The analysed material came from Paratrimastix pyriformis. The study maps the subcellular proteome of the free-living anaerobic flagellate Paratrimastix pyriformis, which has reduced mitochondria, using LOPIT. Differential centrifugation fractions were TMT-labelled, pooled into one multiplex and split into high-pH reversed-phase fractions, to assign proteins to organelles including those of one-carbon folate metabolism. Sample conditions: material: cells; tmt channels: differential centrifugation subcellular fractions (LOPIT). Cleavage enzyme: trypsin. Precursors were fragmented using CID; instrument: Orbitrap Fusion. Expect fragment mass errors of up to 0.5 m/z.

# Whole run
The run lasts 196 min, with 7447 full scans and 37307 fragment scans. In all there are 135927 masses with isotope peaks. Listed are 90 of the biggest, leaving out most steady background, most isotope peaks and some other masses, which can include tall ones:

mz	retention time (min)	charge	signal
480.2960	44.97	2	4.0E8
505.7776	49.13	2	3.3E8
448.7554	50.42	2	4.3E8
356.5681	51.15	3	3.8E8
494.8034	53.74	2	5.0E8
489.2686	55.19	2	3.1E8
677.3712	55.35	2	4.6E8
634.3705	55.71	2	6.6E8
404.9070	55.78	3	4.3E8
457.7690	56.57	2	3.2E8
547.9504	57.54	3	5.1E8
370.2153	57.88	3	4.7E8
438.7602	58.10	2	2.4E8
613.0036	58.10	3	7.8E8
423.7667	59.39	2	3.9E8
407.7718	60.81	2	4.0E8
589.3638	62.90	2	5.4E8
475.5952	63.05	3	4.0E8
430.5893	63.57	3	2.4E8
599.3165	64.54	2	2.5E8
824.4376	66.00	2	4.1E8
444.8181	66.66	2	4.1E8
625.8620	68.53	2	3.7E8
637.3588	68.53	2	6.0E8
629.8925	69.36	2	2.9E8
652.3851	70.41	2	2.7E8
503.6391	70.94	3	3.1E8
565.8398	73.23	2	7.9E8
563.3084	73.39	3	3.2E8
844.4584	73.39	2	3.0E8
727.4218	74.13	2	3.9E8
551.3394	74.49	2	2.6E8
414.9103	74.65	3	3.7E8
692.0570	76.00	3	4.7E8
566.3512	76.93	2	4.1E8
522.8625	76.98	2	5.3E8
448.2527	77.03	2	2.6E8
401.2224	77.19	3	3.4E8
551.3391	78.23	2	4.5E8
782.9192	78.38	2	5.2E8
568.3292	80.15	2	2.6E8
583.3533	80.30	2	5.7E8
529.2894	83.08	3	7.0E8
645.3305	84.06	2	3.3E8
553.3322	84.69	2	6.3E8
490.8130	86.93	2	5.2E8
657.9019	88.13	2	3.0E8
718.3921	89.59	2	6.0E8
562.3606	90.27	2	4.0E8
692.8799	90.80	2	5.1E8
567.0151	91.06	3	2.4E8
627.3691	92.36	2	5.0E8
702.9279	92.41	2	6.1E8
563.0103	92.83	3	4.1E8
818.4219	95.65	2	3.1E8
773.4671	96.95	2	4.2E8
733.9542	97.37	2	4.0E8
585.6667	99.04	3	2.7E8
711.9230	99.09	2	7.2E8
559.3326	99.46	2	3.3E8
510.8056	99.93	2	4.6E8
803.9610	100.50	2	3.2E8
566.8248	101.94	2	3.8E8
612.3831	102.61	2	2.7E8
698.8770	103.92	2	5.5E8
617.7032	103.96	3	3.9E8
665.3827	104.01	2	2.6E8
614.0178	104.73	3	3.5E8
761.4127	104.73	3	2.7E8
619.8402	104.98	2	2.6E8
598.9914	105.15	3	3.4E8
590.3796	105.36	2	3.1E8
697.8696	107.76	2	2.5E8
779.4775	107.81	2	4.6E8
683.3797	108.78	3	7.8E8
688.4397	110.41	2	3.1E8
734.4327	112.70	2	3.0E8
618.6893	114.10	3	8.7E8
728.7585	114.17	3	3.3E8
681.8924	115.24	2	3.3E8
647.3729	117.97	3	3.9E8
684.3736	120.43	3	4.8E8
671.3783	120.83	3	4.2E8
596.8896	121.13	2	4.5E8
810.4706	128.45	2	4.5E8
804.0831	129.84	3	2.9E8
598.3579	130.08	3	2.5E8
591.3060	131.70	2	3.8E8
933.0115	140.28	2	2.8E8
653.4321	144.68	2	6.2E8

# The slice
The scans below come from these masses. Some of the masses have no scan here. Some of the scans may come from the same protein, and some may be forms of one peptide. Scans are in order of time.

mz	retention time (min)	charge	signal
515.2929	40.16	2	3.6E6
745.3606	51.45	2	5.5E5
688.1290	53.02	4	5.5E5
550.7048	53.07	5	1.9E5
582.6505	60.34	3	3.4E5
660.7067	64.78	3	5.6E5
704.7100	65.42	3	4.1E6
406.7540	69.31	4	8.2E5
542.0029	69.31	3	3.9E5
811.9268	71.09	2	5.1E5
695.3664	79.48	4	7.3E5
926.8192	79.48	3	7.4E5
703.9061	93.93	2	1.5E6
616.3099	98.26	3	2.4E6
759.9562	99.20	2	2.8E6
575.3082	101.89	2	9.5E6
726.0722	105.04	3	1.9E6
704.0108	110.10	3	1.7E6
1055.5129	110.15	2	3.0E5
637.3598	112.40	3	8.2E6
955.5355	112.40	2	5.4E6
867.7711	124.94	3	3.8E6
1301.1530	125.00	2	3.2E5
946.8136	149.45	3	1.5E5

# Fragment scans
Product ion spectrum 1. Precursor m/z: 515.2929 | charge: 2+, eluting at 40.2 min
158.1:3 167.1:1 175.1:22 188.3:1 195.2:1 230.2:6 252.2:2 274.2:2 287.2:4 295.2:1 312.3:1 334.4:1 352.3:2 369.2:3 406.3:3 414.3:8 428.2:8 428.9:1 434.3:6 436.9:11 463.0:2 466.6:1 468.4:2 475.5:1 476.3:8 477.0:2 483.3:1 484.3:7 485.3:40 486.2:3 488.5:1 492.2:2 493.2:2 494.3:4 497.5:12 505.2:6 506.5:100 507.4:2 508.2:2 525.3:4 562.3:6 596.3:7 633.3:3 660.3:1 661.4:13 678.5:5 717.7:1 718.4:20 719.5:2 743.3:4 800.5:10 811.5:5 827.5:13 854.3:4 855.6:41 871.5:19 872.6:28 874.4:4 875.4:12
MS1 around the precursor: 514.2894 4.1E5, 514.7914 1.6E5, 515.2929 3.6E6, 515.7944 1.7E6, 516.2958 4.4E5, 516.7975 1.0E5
Marked peaks: 158.1 (y1-NH3), 175.1 (y1), 287.2 (b1), 369.2 (y3), 406.3 (a2), 428.2 (b7++), 434.3 (b2), 505.2 (b3), 506.5 (precursor-H2O++), 508.2 (y5-NH3), 525.3 (y5), 562.3 (b4), 596.3 (y6), 633.3 (a5), 661.4 (b5), 718.4 (b6), 719.5 (b6 isotope), 743.3 (y7), 827.5 (a7), 855.6 (b7)
ID: (tmt)-GFAGVGHR
Probability correct: 99%
Not ruled out: none in contention
From: CUB domain-containing protein (PAPYR_7795, A0ABQ8UC56)

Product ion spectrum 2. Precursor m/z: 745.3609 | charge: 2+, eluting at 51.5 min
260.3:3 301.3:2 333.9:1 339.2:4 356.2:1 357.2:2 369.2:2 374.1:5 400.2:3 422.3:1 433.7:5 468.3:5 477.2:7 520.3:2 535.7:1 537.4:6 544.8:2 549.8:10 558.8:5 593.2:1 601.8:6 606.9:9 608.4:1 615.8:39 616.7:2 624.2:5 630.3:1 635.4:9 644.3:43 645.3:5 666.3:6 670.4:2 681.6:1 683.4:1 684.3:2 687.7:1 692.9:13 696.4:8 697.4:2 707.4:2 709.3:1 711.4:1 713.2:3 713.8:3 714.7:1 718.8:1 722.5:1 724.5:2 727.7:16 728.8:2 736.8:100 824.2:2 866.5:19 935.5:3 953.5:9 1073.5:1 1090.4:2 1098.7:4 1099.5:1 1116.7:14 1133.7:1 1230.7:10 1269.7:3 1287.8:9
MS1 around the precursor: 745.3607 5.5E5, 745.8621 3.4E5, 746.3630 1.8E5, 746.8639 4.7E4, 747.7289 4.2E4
Marked peaks: 260.3 (y3), 357.2 (y4-NH3), 374.1 (y4), 400.2 (b2), 549.8 (b8-H2O++), 606.9 (b9-H2O++), 615.8 (b9++), 624.2 (y6), 635.4 (b10-H2O++), 644.3 (b10++), 666.3 (b4), 692.9 (b11++), 736.8 (precursor-H2O++), 866.5 (b6), 953.5 (b7 or y9), 1098.7 (b8-H2O), 1116.7 (b8), 1230.7 (b9), 1269.7 (b10-H2O), 1287.8 (b10)
ID: (tmt)-AVHEAESYNGPS
Probability correct: 99%
Not ruled out: none in contention
From: Pyruvate:ferredoxin oxidoreductase (PAPYR_5359, A0ABQ8UHW7)

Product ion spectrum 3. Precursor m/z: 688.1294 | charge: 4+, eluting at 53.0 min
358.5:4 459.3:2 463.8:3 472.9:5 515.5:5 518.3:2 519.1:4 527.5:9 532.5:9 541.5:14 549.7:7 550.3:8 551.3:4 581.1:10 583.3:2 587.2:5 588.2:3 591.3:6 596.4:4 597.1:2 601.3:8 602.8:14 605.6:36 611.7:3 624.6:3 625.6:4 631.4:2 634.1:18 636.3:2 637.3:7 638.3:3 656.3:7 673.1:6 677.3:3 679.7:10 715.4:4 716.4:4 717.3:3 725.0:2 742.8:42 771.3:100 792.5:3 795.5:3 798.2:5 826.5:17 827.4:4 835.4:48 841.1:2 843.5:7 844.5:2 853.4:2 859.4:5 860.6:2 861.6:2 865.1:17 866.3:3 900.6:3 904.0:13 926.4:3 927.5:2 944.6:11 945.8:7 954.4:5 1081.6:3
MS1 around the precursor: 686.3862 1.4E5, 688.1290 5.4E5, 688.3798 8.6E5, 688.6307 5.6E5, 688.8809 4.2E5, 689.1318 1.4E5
Marked peaks: 459.3 (b2), 532.5 (b7-H2O++), 541.5 (b7++), 581.1 (y8++), 583.3 (y3-H2O), 601.3 (y3), 602.8 (y14+++), 605.6 (b8++), 634.1 (b9++), 715.4 (b4), 742.8 (y11++), 771.3 (y12++), 795.5 (b12++), 835.4 (y13++), 843.5 (b5), 844.5 (b5 isotope), 904.0 (y14++), 944.6 (b6), 1081.6 (b7)
ID: (tmt)-QTQQQTHQGPILMSGQRPQK(tmt)
Probability correct: 99%
Not ruled out: none in contention
From: CUB domain-containing protein (PAPYR_7795, A0ABQ8UC56)

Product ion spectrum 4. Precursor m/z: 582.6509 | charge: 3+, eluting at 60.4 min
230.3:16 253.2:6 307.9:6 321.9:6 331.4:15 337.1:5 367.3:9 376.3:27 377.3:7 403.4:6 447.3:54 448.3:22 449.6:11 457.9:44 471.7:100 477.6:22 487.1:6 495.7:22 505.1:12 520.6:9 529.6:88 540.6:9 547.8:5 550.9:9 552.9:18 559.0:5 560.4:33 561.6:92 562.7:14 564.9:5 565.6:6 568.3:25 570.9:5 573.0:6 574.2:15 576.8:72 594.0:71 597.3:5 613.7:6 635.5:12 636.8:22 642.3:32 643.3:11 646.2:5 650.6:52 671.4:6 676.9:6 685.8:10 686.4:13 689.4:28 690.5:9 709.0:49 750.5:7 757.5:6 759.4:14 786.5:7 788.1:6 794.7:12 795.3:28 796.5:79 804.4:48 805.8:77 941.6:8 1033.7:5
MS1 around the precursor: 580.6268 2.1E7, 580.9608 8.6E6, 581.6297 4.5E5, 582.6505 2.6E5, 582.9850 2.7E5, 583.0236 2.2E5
Marked peaks: 321.9 (b3++), 376.3 (y1), 447.3 (y2), 448.3 (y2 isotope), 471.7 (b5++ or y6++), 529.6 (b6++), 552.9 (y7++), 560.4 (y3), 576.8 (precursor-H2O+++), 594.0 (b7++), 642.3 (b3), 643.3 (b3 isotope), 650.6 (b8++), 671.4 (y4-H2O), 685.8 (b9++ or y9++), 689.4 (y4), 690.5 (y4 isotope), 786.5 (y5-H2O), 804.4 (y5), 941.6 (y6)
ID: (tmt)-FQHYHDELAK(tmt)
Probability correct: 99%
Not ruled out: none in contention
From: Multidrug resistance-associated protein (PAPYR_10096, A0ABQ8UDV7)

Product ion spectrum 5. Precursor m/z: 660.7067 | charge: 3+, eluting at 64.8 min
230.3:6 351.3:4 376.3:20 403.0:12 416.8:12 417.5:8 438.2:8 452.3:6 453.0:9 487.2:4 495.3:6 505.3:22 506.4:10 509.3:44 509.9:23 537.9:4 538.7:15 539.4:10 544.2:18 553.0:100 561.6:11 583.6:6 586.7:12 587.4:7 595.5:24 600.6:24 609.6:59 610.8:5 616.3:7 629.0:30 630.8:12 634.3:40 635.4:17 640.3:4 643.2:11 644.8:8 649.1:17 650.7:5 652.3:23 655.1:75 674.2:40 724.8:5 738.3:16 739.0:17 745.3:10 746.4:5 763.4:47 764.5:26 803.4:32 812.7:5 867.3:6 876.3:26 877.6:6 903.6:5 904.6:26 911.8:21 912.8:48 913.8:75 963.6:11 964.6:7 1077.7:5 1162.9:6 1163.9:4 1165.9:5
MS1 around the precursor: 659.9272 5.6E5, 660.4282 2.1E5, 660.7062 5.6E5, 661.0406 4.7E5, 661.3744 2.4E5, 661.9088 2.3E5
Marked peaks: 351.3 (b3++), 376.3 (y1), 416.8 (b4++), 452.3 (b5++), 505.3 (y2), 506.4 (y2 isotope), 509.3 (b6++), 539.4 (y7++), 553.0 (b7++), 609.6 (b8++), 634.3 (y3), 635.4 (y3 isotope), 640.3 (y9++), 655.1 (precursor-H2O+++), 674.2 (b9++), 738.3 (b10++), 745.3 (y4-H2O), 763.4 (y4), 764.5 (y4 isotope), 803.4 (b11++), 876.3 (y5), 903.6 (b5), 963.6 (y6), 964.6 (y6 isotope), 1077.7 (y7)
ID: (tmt)-K(tmt)GGMANSIEEEK(tmt)
Probability correct: 99%
Not ruled out: none in contention
From: Pyruvate:ferredoxin oxidoreductase (PAPYR_5359, A0ABQ8UHW7)

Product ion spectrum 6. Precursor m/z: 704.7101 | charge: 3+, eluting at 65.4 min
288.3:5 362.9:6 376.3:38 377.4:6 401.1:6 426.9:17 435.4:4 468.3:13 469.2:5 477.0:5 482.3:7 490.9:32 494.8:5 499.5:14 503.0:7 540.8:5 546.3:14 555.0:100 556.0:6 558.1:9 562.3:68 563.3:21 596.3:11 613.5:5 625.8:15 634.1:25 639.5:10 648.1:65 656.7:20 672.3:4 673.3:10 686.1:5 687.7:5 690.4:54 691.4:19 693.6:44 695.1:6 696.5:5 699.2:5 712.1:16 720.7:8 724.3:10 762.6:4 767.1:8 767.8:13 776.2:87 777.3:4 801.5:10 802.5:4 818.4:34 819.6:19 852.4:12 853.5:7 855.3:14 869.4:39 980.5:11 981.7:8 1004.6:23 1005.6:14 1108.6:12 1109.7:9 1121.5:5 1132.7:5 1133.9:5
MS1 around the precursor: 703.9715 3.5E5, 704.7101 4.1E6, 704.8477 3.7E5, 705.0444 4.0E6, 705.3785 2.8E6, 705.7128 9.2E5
Marked peaks: 362.9 (b4++), 376.3 (y1), 377.4 (y1 isotope), 426.9 (b5++), 468.3 (b2), 469.2 (b2 isotope), 490.9 (b6++), 555.0 (b7++), 562.3 (y2), 563.3 (y2 isotope), 596.3 (b3), 648.1 (b8++), 672.3 (y3-H2O), 673.3 (y3-NH3), 690.4 (y3), 691.4 (y3 isotope), 695.1 (y8++), 712.1 (b9++), 724.3 (b4), 776.2 (b10++), 801.5 (y4-NH3), 802.5 (y4-NH3 isotope), 818.4 (y4), 852.4 (b5), 853.5 (b5 isotope), 869.4 (b11++), 980.5 (b6), 981.7 (b6 isotope), 1004.6 (y5), 1005.6 (y5 isotope), 1108.6 (b7), 1109.7 (b7 isotope), 1132.7 (y6)
ID: (tmt)-THQQQQQWQQWK(tmt)
Probability correct: 99%
Not ruled out: none in contention
From: a variant or close relative of CUB domain-containing protein (PAPYR_7795, A0ABQ8UC56)

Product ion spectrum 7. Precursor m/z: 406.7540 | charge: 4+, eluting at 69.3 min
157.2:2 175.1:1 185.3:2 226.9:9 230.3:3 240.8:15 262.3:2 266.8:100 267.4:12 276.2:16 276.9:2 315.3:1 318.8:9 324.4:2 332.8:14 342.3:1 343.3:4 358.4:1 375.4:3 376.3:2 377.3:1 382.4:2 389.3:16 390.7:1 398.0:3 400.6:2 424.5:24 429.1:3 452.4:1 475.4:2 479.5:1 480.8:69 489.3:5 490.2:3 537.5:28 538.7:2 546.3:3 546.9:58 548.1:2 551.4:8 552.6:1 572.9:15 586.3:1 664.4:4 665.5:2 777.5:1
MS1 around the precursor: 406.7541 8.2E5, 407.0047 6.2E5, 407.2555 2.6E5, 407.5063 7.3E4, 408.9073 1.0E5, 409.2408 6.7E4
Marked peaks: 157.2 (y1-H2O), 240.8 (b2++), 266.8 (y2++), 276.2 (b3++), 324.4 (y3++), 332.8 (b4++), 343.3 (b1), 382.4 (y8+++), 389.3 (b5++), 424.5 (y5++), 480.8 (y6++), 489.3 (b7++), 537.5 (y7++), 546.9 (b8++), 551.4 (b3), 552.6 (b3 isotope), 572.9 (y8++), 664.4 (b4), 665.5 (b4 isotope)
ID: (tmt)-LHALLAEDK(tmt)R
Probability correct: 99%
Not ruled out: none in contention
From: Pyruvate:ferredoxin oxidoreductase (PAPYR_5359, A0ABQ8UHW7)

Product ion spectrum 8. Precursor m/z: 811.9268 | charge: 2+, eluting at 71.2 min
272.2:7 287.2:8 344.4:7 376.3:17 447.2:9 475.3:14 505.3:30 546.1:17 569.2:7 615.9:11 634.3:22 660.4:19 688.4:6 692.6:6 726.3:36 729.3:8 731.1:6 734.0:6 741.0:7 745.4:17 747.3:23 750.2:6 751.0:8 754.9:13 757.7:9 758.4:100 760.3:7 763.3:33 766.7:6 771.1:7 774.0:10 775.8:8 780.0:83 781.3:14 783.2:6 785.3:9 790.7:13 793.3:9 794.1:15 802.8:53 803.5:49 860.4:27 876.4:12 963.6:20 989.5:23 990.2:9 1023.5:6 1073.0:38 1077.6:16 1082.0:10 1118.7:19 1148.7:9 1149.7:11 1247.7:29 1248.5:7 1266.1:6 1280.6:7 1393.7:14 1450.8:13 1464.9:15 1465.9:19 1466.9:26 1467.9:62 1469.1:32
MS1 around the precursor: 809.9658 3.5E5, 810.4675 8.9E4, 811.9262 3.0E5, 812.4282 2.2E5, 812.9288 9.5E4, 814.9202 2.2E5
Compared with scan 5, this peptide measures about 357.26 Da lighter. The peaks in common include scan 5's y1, y2, y3, y4, y5, y6 and y7. Shifted by that mass: that scan's b5 to 546.1 (b4 here).
Marked peaks: 287.2 (b1), 344.4 (b2), 376.3 (y1), 447.2 (a3), 475.3 (b3), 505.3 (y2), 546.1 (b4), 634.3 (y3), 660.4 (b5), 729.3 (b6-H2O), 745.4 (y4-H2O), 747.3 (b6), 763.3 (y4), 802.8 (precursor-H2O++), 860.4 (b7), 876.4 (y5), 963.6 (y6), 989.5 (b8), 1077.6 (y7), 1118.7 (b9), 1148.7 (y8), 1247.7 (b10), 1248.5 (b10 isotope)
ID: (tmt)-GGMANSIEEEK(tmt)
Probability correct: 99%
Not ruled out: none in contention
From: Pyruvate:ferredoxin oxidoreductase (PAPYR_5359, A0ABQ8UHW7)

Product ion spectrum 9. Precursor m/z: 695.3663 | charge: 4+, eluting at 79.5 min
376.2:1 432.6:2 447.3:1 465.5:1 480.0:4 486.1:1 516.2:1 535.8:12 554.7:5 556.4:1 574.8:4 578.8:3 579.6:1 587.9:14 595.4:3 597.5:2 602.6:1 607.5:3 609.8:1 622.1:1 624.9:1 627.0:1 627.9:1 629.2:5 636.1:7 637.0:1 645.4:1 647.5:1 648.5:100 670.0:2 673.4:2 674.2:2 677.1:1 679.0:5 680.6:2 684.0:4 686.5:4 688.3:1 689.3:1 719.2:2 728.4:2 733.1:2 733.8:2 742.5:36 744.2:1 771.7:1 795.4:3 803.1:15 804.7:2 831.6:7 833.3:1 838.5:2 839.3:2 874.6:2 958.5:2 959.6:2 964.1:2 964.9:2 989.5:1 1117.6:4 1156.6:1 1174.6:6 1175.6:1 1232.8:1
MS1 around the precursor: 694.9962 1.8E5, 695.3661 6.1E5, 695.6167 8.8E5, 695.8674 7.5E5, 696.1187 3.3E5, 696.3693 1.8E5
Marked peaks: 535.8 (y13+++), 554.7 (y14+++), 587.9 (b10++), 648.5 (y10++), 679.0 (y17+++), 684.0 (b12-H2O++), 742.5 (b13++), 803.1 (y13++), 831.6 (y14++), 1117.6 (b9), 1174.6 (b10), 1175.6 (b10 isotope)
ID: (tmt)-TANGDGEDQGPLVPSANTQLHAK(tmt)
Probability correct: 98%
Not ruled out: none in contention
From: CUB domain-containing protein (PAPYR_7795, A0ABQ8UC56)

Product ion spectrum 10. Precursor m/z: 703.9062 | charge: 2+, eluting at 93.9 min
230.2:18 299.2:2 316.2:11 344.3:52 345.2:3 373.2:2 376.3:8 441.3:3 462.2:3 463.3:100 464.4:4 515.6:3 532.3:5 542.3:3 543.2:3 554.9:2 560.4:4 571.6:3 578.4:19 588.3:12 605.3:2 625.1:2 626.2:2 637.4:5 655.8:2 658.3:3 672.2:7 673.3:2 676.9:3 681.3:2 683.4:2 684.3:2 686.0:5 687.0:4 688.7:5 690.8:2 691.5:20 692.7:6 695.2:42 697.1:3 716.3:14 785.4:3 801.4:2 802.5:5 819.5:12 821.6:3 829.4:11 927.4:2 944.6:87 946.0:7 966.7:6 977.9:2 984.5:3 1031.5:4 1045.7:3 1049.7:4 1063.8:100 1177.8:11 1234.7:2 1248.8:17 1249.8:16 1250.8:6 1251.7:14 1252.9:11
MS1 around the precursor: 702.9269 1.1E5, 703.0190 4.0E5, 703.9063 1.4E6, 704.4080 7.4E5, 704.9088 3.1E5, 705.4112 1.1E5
Marked peaks: 316.2 (a1), 344.3 (b1), 376.3 (y1), 441.3 (b2), 463.3 (y2), 464.4 (y2 isotope), 532.3 (y7++), 578.4 (y3), 588.3 (b3), 691.5 (y4), 695.2 (precursor-H2O++), 716.3 (b4), 802.5 (y5-NH3), 819.5 (y5), 829.4 (b5), 927.4 (b6-NH3), 944.6 (b6), 966.7 (y6), 1031.5 (b7), 1045.7 (y7-H2O), 1063.8 (y7)
ID: (tmt)-NPFQLDSK(tmt)
Probability correct: 99%
Not ruled out: none in contention
From: Pyruvate:ferredoxin oxidoreductase (PAPYR_5359, A0ABQ8UHW7)

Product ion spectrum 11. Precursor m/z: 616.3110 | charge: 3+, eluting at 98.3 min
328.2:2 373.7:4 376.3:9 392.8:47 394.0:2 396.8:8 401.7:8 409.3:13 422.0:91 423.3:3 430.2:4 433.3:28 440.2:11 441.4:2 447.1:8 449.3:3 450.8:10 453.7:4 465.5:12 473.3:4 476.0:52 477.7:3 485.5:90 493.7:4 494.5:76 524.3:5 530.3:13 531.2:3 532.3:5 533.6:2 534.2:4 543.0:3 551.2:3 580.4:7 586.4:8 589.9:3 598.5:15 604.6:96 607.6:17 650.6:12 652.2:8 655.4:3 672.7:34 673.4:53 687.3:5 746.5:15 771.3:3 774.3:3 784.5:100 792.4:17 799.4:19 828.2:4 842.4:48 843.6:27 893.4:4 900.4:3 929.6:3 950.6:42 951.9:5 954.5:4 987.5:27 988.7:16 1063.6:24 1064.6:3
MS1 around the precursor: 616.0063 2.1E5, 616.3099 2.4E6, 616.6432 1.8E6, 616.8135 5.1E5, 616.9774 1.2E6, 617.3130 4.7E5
Marked peaks: 392.8 (y6++), 409.3 (y3), 449.3 (y7++), 473.3 (b2), 476.0 (b6++), 524.3 (y4), 586.4 (b3), 687.3 (y5), 746.5 (b4), 784.5 (y6), 893.4 (b5), 950.6 (b6), 954.5 (y8), 1063.6 (b7), 1064.6 (b7 isotope)
ID: (tmt)-ENIC(cam)FGLPYDPHR
Probability correct: 99%
Not ruled out: none in contention
From: Multidrug resistance-associated protein (PAPYR_10096, A0ABQ8UDV7)

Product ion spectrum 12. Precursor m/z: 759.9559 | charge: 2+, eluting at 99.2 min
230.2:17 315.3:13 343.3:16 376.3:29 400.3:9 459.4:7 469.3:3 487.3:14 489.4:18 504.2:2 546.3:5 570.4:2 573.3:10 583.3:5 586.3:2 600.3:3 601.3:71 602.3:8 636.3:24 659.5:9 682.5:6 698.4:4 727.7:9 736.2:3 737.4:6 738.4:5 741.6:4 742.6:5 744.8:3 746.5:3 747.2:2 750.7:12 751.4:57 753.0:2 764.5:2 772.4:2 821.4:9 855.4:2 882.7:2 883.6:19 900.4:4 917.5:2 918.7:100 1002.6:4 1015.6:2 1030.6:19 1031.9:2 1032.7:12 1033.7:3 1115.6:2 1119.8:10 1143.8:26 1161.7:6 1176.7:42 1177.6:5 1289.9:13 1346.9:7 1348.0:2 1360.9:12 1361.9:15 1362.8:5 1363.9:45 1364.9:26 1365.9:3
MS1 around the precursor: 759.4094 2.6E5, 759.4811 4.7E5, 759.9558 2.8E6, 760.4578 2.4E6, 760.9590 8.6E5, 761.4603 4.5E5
Marked peaks: 315.3 (a1), 343.3 (b1), 376.3 (y1), 400.3 (b2), 459.4 (a3), 469.3 (b3-H2O), 487.3 (b3), 489.4 (y2), 573.3 (a4), 583.3 (b4-H2O), 601.3 (b4), 602.3 (b4 isotope), 636.3 (y3), 698.4 (b5), 737.4 (b6-H2O), 746.5 (y4-H2O), 751.4 (precursor-H2O++), 764.5 (y4), 821.4 (y5), 883.6 (b7), 918.7 (y6), 1002.6 (a8), 1015.6 (y7-NH3), 1030.6 (b8), 1032.7 (y7), 1033.7 (y7 isotope), 1115.6 (a9), 1119.8 (y8), 1143.8 (b9), 1176.7 (y9), 1177.6 (y9 isotope)
ID: (tmt)-IGSNPGQFLK(tmt)
Probability correct: 99%
Not ruled out: none in contention
From: Pyruvate:ferredoxin oxidoreductase (PAPYR_5359, A0ABQ8UHW7)

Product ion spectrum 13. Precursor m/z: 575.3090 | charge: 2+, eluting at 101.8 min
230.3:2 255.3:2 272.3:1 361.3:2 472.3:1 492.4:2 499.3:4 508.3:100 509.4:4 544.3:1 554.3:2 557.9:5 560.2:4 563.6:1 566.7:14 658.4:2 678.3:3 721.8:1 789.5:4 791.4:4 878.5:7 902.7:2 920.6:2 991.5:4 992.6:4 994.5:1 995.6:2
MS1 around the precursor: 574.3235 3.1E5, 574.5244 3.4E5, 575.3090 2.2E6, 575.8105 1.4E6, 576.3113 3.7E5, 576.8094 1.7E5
Marked peaks: 255.3 (y2-NH3), 272.3 (y2), 361.3 (b1), 492.4 (b2), 566.7 (precursor-H2O++), 678.3 (b3), 789.5 (y6), 791.4 (b4), 878.5 (b5)
ID: (tmt)-MMWISPR
Probability correct: 99%
Not ruled out: none in contention
From: CUB domain-containing protein (PAPYR_7795, A0ABQ8UC56)

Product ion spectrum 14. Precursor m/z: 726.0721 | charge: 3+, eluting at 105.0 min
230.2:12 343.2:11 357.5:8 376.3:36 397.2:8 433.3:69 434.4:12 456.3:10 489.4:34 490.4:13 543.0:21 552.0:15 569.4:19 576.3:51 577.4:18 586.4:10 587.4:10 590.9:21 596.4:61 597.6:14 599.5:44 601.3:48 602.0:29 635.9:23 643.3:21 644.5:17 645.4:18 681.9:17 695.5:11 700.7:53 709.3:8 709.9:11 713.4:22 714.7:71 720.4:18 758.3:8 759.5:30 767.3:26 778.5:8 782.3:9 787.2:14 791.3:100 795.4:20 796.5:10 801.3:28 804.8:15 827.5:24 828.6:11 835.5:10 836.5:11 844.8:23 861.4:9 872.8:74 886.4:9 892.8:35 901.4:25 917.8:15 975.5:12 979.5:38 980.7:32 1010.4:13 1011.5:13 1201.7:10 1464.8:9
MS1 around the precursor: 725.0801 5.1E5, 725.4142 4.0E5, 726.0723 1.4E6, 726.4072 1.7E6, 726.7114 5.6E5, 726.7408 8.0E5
Marked peaks: 343.2 (b1), 357.5 (y4++), 376.3 (y1), 456.3 (b2), 489.4 (y2), 490.4 (y2 isotope), 569.4 (b3), 576.3 (y3), 577.4 (y3 isotope), 599.5 (y8++), 643.3 (y9++), 695.5 (y4-H2O), 713.4 (y4), 720.4 (precursor-H2O+++), 801.3 (b11++), 804.8 (y11++), 827.5 (y5), 828.6 (y5 isotope), 835.5 (b12-H2O++), 844.8 (b12++), 861.4 (y12++), 901.4 (b13++), 917.8 (y13++), 979.5 (b6)
ID: (tmt)-ILIC(cam)YSPC(cam)INHSIK(tmt)
Probability correct: 99%
Not ruled out: none in contention
From: Pyruvate:ferredoxin oxidoreductase (PAPYR_5359, A0ABQ8UHW7)

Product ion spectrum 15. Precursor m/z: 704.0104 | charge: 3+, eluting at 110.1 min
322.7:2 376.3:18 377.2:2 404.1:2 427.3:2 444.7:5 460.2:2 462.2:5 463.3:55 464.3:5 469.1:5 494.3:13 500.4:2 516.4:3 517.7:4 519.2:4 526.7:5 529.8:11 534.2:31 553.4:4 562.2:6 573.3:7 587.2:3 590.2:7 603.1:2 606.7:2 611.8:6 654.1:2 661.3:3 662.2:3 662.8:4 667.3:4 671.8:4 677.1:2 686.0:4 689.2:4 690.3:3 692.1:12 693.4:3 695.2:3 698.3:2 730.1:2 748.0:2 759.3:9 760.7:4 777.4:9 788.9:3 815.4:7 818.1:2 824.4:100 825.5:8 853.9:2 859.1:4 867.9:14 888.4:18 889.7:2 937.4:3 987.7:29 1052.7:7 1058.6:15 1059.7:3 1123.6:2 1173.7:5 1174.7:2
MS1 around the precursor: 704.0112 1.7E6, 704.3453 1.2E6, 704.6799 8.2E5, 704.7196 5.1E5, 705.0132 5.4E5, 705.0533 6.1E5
Marked peaks: 376.3 (y1), 377.2 (y1 isotope), 460.2 (b2), 463.3 (y2), 464.3 (y2 isotope), 494.3 (b6++), 516.4 (y3-H2O), 529.8 (b7++), 534.2 (y3), 562.2 (y8++), 573.3 (b3), 611.8 (y9++), 759.3 (b4), 777.4 (y5), 788.9 (b11++), 824.4 (b12++), 867.9 (b13++), 888.4 (b5), 937.4 (y6), 987.7 (b6), 1058.6 (b7), 1059.7 (b7 isotope), 1123.6 (y8), 1173.7 (b8), 1174.7 (b8 isotope)
ID: (tmt)-DDIWEVADC(cam)DQASK(tmt)
Probability correct: 99%
Not ruled out: none in contention
From: Multidrug resistance-associated protein (PAPYR_10096, A0ABQ8UDV7)

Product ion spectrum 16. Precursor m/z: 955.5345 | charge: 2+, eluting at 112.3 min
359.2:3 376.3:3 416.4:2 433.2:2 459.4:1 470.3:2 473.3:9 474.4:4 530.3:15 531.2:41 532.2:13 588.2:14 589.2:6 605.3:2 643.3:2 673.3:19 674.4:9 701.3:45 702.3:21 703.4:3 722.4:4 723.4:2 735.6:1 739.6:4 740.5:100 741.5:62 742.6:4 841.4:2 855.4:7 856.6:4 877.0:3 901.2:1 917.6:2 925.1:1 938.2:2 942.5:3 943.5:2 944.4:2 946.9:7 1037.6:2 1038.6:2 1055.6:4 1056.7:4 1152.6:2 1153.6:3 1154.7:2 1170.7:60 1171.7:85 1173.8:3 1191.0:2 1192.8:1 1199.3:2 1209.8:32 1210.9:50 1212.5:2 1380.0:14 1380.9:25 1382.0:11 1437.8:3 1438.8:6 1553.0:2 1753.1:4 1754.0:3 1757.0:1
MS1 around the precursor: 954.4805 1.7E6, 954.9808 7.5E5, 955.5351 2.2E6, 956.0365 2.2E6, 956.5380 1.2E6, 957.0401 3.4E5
Marked peaks: 376.3 (y1), 473.3 (y2), 474.4 (y2 isotope), 530.3 (y3), 531.2 (b3), 532.2 (b3 isotope), 588.2 (b4), 589.2 (b4 isotope), 673.3 (a5), 701.3 (b5), 702.3 (b5 isotope), 722.4 (y5-H2O), 740.5 (y5), 741.5 (y5 isotope), 942.5 (b8), 943.5 (b8 isotope), 1153.6 (b10-NH3), 1154.7 (b10-NH3 isotope), 1170.7 (b10), 1209.8 (y10), 1380.0 (y12), 1380.9 (b12), 1382.0 (b12 isotope), 1437.8 (b13)
ID: (tmt)-EGDGIPGSIDPLGPK(tmt)
Probability correct: 99%
Not ruled out: none in contention
From: CUB domain-containing protein (PAPYR_7795, A0ABQ8UC56)

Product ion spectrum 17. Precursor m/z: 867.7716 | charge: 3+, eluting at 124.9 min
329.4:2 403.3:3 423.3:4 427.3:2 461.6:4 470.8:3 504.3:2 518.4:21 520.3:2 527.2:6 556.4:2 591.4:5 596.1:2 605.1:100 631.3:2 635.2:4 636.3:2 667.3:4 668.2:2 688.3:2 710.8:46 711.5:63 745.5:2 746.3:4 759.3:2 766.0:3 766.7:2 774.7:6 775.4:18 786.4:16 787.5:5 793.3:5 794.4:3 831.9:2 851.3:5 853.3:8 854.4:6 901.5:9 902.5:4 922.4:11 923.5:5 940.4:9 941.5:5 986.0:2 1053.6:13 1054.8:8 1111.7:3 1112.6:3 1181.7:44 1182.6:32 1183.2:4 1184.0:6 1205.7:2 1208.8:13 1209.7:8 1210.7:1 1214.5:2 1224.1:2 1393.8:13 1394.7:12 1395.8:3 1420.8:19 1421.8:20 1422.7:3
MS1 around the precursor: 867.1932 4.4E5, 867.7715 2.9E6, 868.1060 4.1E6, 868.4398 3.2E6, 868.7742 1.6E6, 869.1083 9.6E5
Marked peaks: 504.3 (b2), 605.1 (y11++), 667.3 (b3), 668.2 (b3 isotope), 710.8 (y13++), 766.0 (y14-H2O++), 775.4 (y14++), 786.4 (y7), 787.5 (y7 isotope), 851.3 (b12++), 853.3 (b4), 901.5 (y8), 902.5 (y8 isotope), 922.4 (b5-H2O), 940.4 (b5), 941.5 (b5 isotope), 1053.6 (b6), 1054.8 (b6 isotope), 1111.7 (y10), 1112.6 (y10 isotope), 1181.7 (b7), 1182.6 (b7 isotope), 1208.8 (y11), 1209.7 (y11 isotope), 1393.8 (b9), 1394.7 (b9 isotope), 1420.8 (y13), 1421.8 (y13 isotope)
ID: (tmt)-NC(cam)YWSIQPDPPIDPATQTIR
Probability correct: 99%
Not ruled out: none in contention
From: CUB domain-containing protein (PAPYR_7795, A0ABQ8UC56)

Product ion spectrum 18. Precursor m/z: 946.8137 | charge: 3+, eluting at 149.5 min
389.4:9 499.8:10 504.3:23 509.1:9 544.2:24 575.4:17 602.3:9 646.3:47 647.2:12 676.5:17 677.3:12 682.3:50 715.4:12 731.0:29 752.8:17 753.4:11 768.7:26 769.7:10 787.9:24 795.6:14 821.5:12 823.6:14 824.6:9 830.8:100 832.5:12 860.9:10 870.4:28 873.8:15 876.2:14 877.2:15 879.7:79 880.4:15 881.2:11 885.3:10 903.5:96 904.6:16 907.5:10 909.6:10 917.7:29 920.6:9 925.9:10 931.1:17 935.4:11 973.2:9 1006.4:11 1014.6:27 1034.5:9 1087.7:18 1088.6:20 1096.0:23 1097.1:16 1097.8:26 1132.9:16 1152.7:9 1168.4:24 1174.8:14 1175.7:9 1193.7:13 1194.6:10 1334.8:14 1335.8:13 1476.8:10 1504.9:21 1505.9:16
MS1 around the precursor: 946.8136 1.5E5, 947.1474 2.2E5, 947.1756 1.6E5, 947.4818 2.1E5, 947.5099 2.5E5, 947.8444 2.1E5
Marked peaks: 389.4 (y3), 504.3 (y4), 575.4 (y5), 602.3 (b3), 646.3 (y6), 715.4 (b4), 752.8 (y14++), 823.6 (b13++), 876.2 (y8 or y16++), 903.5 (b6), 904.6 (b6 isotope), 917.7 (b15++), 973.2 (b16-H2O++), 1087.7 (b8), 1132.9 (b19++), 1168.4 (b20++), 1174.8 (b9), 1193.7 (y11), 1194.6 (y11 isotope), 1334.8 (b10), 1335.8 (b10 isotope), 1504.9 (y14), 1505.9 (y14 isotope)
ID: (tmt)-C(cam)VLLSTLASC(cam)PDVSTEMVAADTLR
Probability correct: 99%
Not ruled out: none in contention
From: CUB domain-containing protein (PAPYR_7795, A0ABQ8UC56)

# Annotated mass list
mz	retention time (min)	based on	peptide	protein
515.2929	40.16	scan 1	(tmt)-GFAGVGHR	CUB domain-containing protein (A0ABQ8UC56)
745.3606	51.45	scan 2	(tmt)-AVHEAESYNGPS	Pyruvate:ferredoxin oxidoreductase (A0ABQ8UHW7)
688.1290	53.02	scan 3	(tmt)-QTQQQTHQGPILMSGQRPQK(tmt)	CUB domain-containing protein (A0ABQ8UC56)
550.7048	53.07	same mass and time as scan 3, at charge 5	(tmt)-QTQQQTHQGPILMSGQRPQK(tmt)	CUB domain-containing protein (A0ABQ8UC56)
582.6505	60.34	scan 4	(tmt)-FQHYHDELAK(tmt)	Multidrug resistance-associated protein (A0ABQ8UDV7)
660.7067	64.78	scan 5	(tmt)-K(tmt)GGMANSIEEEK(tmt)	Pyruvate:ferredoxin oxidoreductase (A0ABQ8UHW7)
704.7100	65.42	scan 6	(tmt)-THQQQQQWQQWK(tmt)	a variant or close relative of CUB domain-containing protein (A0ABQ8UC56)
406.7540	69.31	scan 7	(tmt)-LHALLAEDK(tmt)R	Pyruvate:ferredoxin oxidoreductase (A0ABQ8UHW7)
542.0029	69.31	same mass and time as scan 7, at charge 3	(tmt)-LHALLAEDK(tmt)R	Pyruvate:ferredoxin oxidoreductase (A0ABQ8UHW7)
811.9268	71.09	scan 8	(tmt)-GGMANSIEEEK(tmt)	Pyruvate:ferredoxin oxidoreductase (A0ABQ8UHW7)
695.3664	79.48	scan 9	(tmt)-TANGDGEDQGPLVPSANTQLHAK(tmt)	CUB domain-containing protein (A0ABQ8UC56)
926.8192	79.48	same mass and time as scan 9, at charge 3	(tmt)-TANGDGEDQGPLVPSANTQLHAK(tmt)	CUB domain-containing protein (A0ABQ8UC56)
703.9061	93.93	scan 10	(tmt)-NPFQLDSK(tmt)	Pyruvate:ferredoxin oxidoreductase (A0ABQ8UHW7)
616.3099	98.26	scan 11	(tmt)-ENIC(cam)FGLPYDPHR	Multidrug resistance-associated protein (A0ABQ8UDV7)
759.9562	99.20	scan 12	(tmt)-IGSNPGQFLK(tmt)	Pyruvate:ferredoxin oxidoreductase (A0ABQ8UHW7)
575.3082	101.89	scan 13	(tmt)-MMWISPR	CUB domain-containing protein (A0ABQ8UC56)
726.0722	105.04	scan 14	(tmt)-ILIC(cam)YSPC(cam)INHSIK(tmt)	Pyruvate:ferredoxin oxidoreductase (A0ABQ8UHW7)
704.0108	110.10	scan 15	(tmt)-DDIWEVADC(cam)DQASK(tmt)	Multidrug resistance-associated protein (A0ABQ8UDV7)
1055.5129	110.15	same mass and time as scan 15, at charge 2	(tmt)-DDIWEVADC(cam)DQASK(tmt)	Multidrug resistance-associated protein (A0ABQ8UDV7)
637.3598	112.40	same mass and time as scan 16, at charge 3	(tmt)-EGDGIPGSIDPLGPK(tmt)	CUB domain-containing protein (A0ABQ8UC56)
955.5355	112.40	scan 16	(tmt)-EGDGIPGSIDPLGPK(tmt)	CUB domain-containing protein (A0ABQ8UC56)
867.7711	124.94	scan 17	(tmt)-NC(cam)YWSIQPDPPIDPATQTIR	CUB domain-containing protein (A0ABQ8UC56)
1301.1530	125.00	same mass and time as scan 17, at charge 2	(tmt)-NC(cam)YWSIQPDPPIDPATQTIR	CUB domain-containing protein (A0ABQ8UC56)
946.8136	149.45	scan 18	(tmt)-C(cam)VLLSTLASC(cam)PDVSTEMVAADTLR	CUB domain-containing protein (A0ABQ8UC56)

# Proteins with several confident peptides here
- Scans 1, 3, 6, 9, 13, 16, 17 and 18: 8 peptides of CUB domain-containing protein (PAPYR_7795, A0ABQ8UC56) or of its close relatives.
- Scans 2, 5, 7, 8, 10, 12 and 14: 7 peptides of Pyruvate:ferredoxin oxidoreductase (PAPYR_5359, A0ABQ8UHW7). These scans cover residues 1050-1096, 1119-1126 and 1156-1165 of its 1200 residues.
- Scans 4, 11 and 15: 3 peptides of Multidrug resistance-associated protein (PAPYR_10096, A0ABQ8UDV7). These scans cover residues 40-53, 66-75 and 688-700 of its 1640 residues.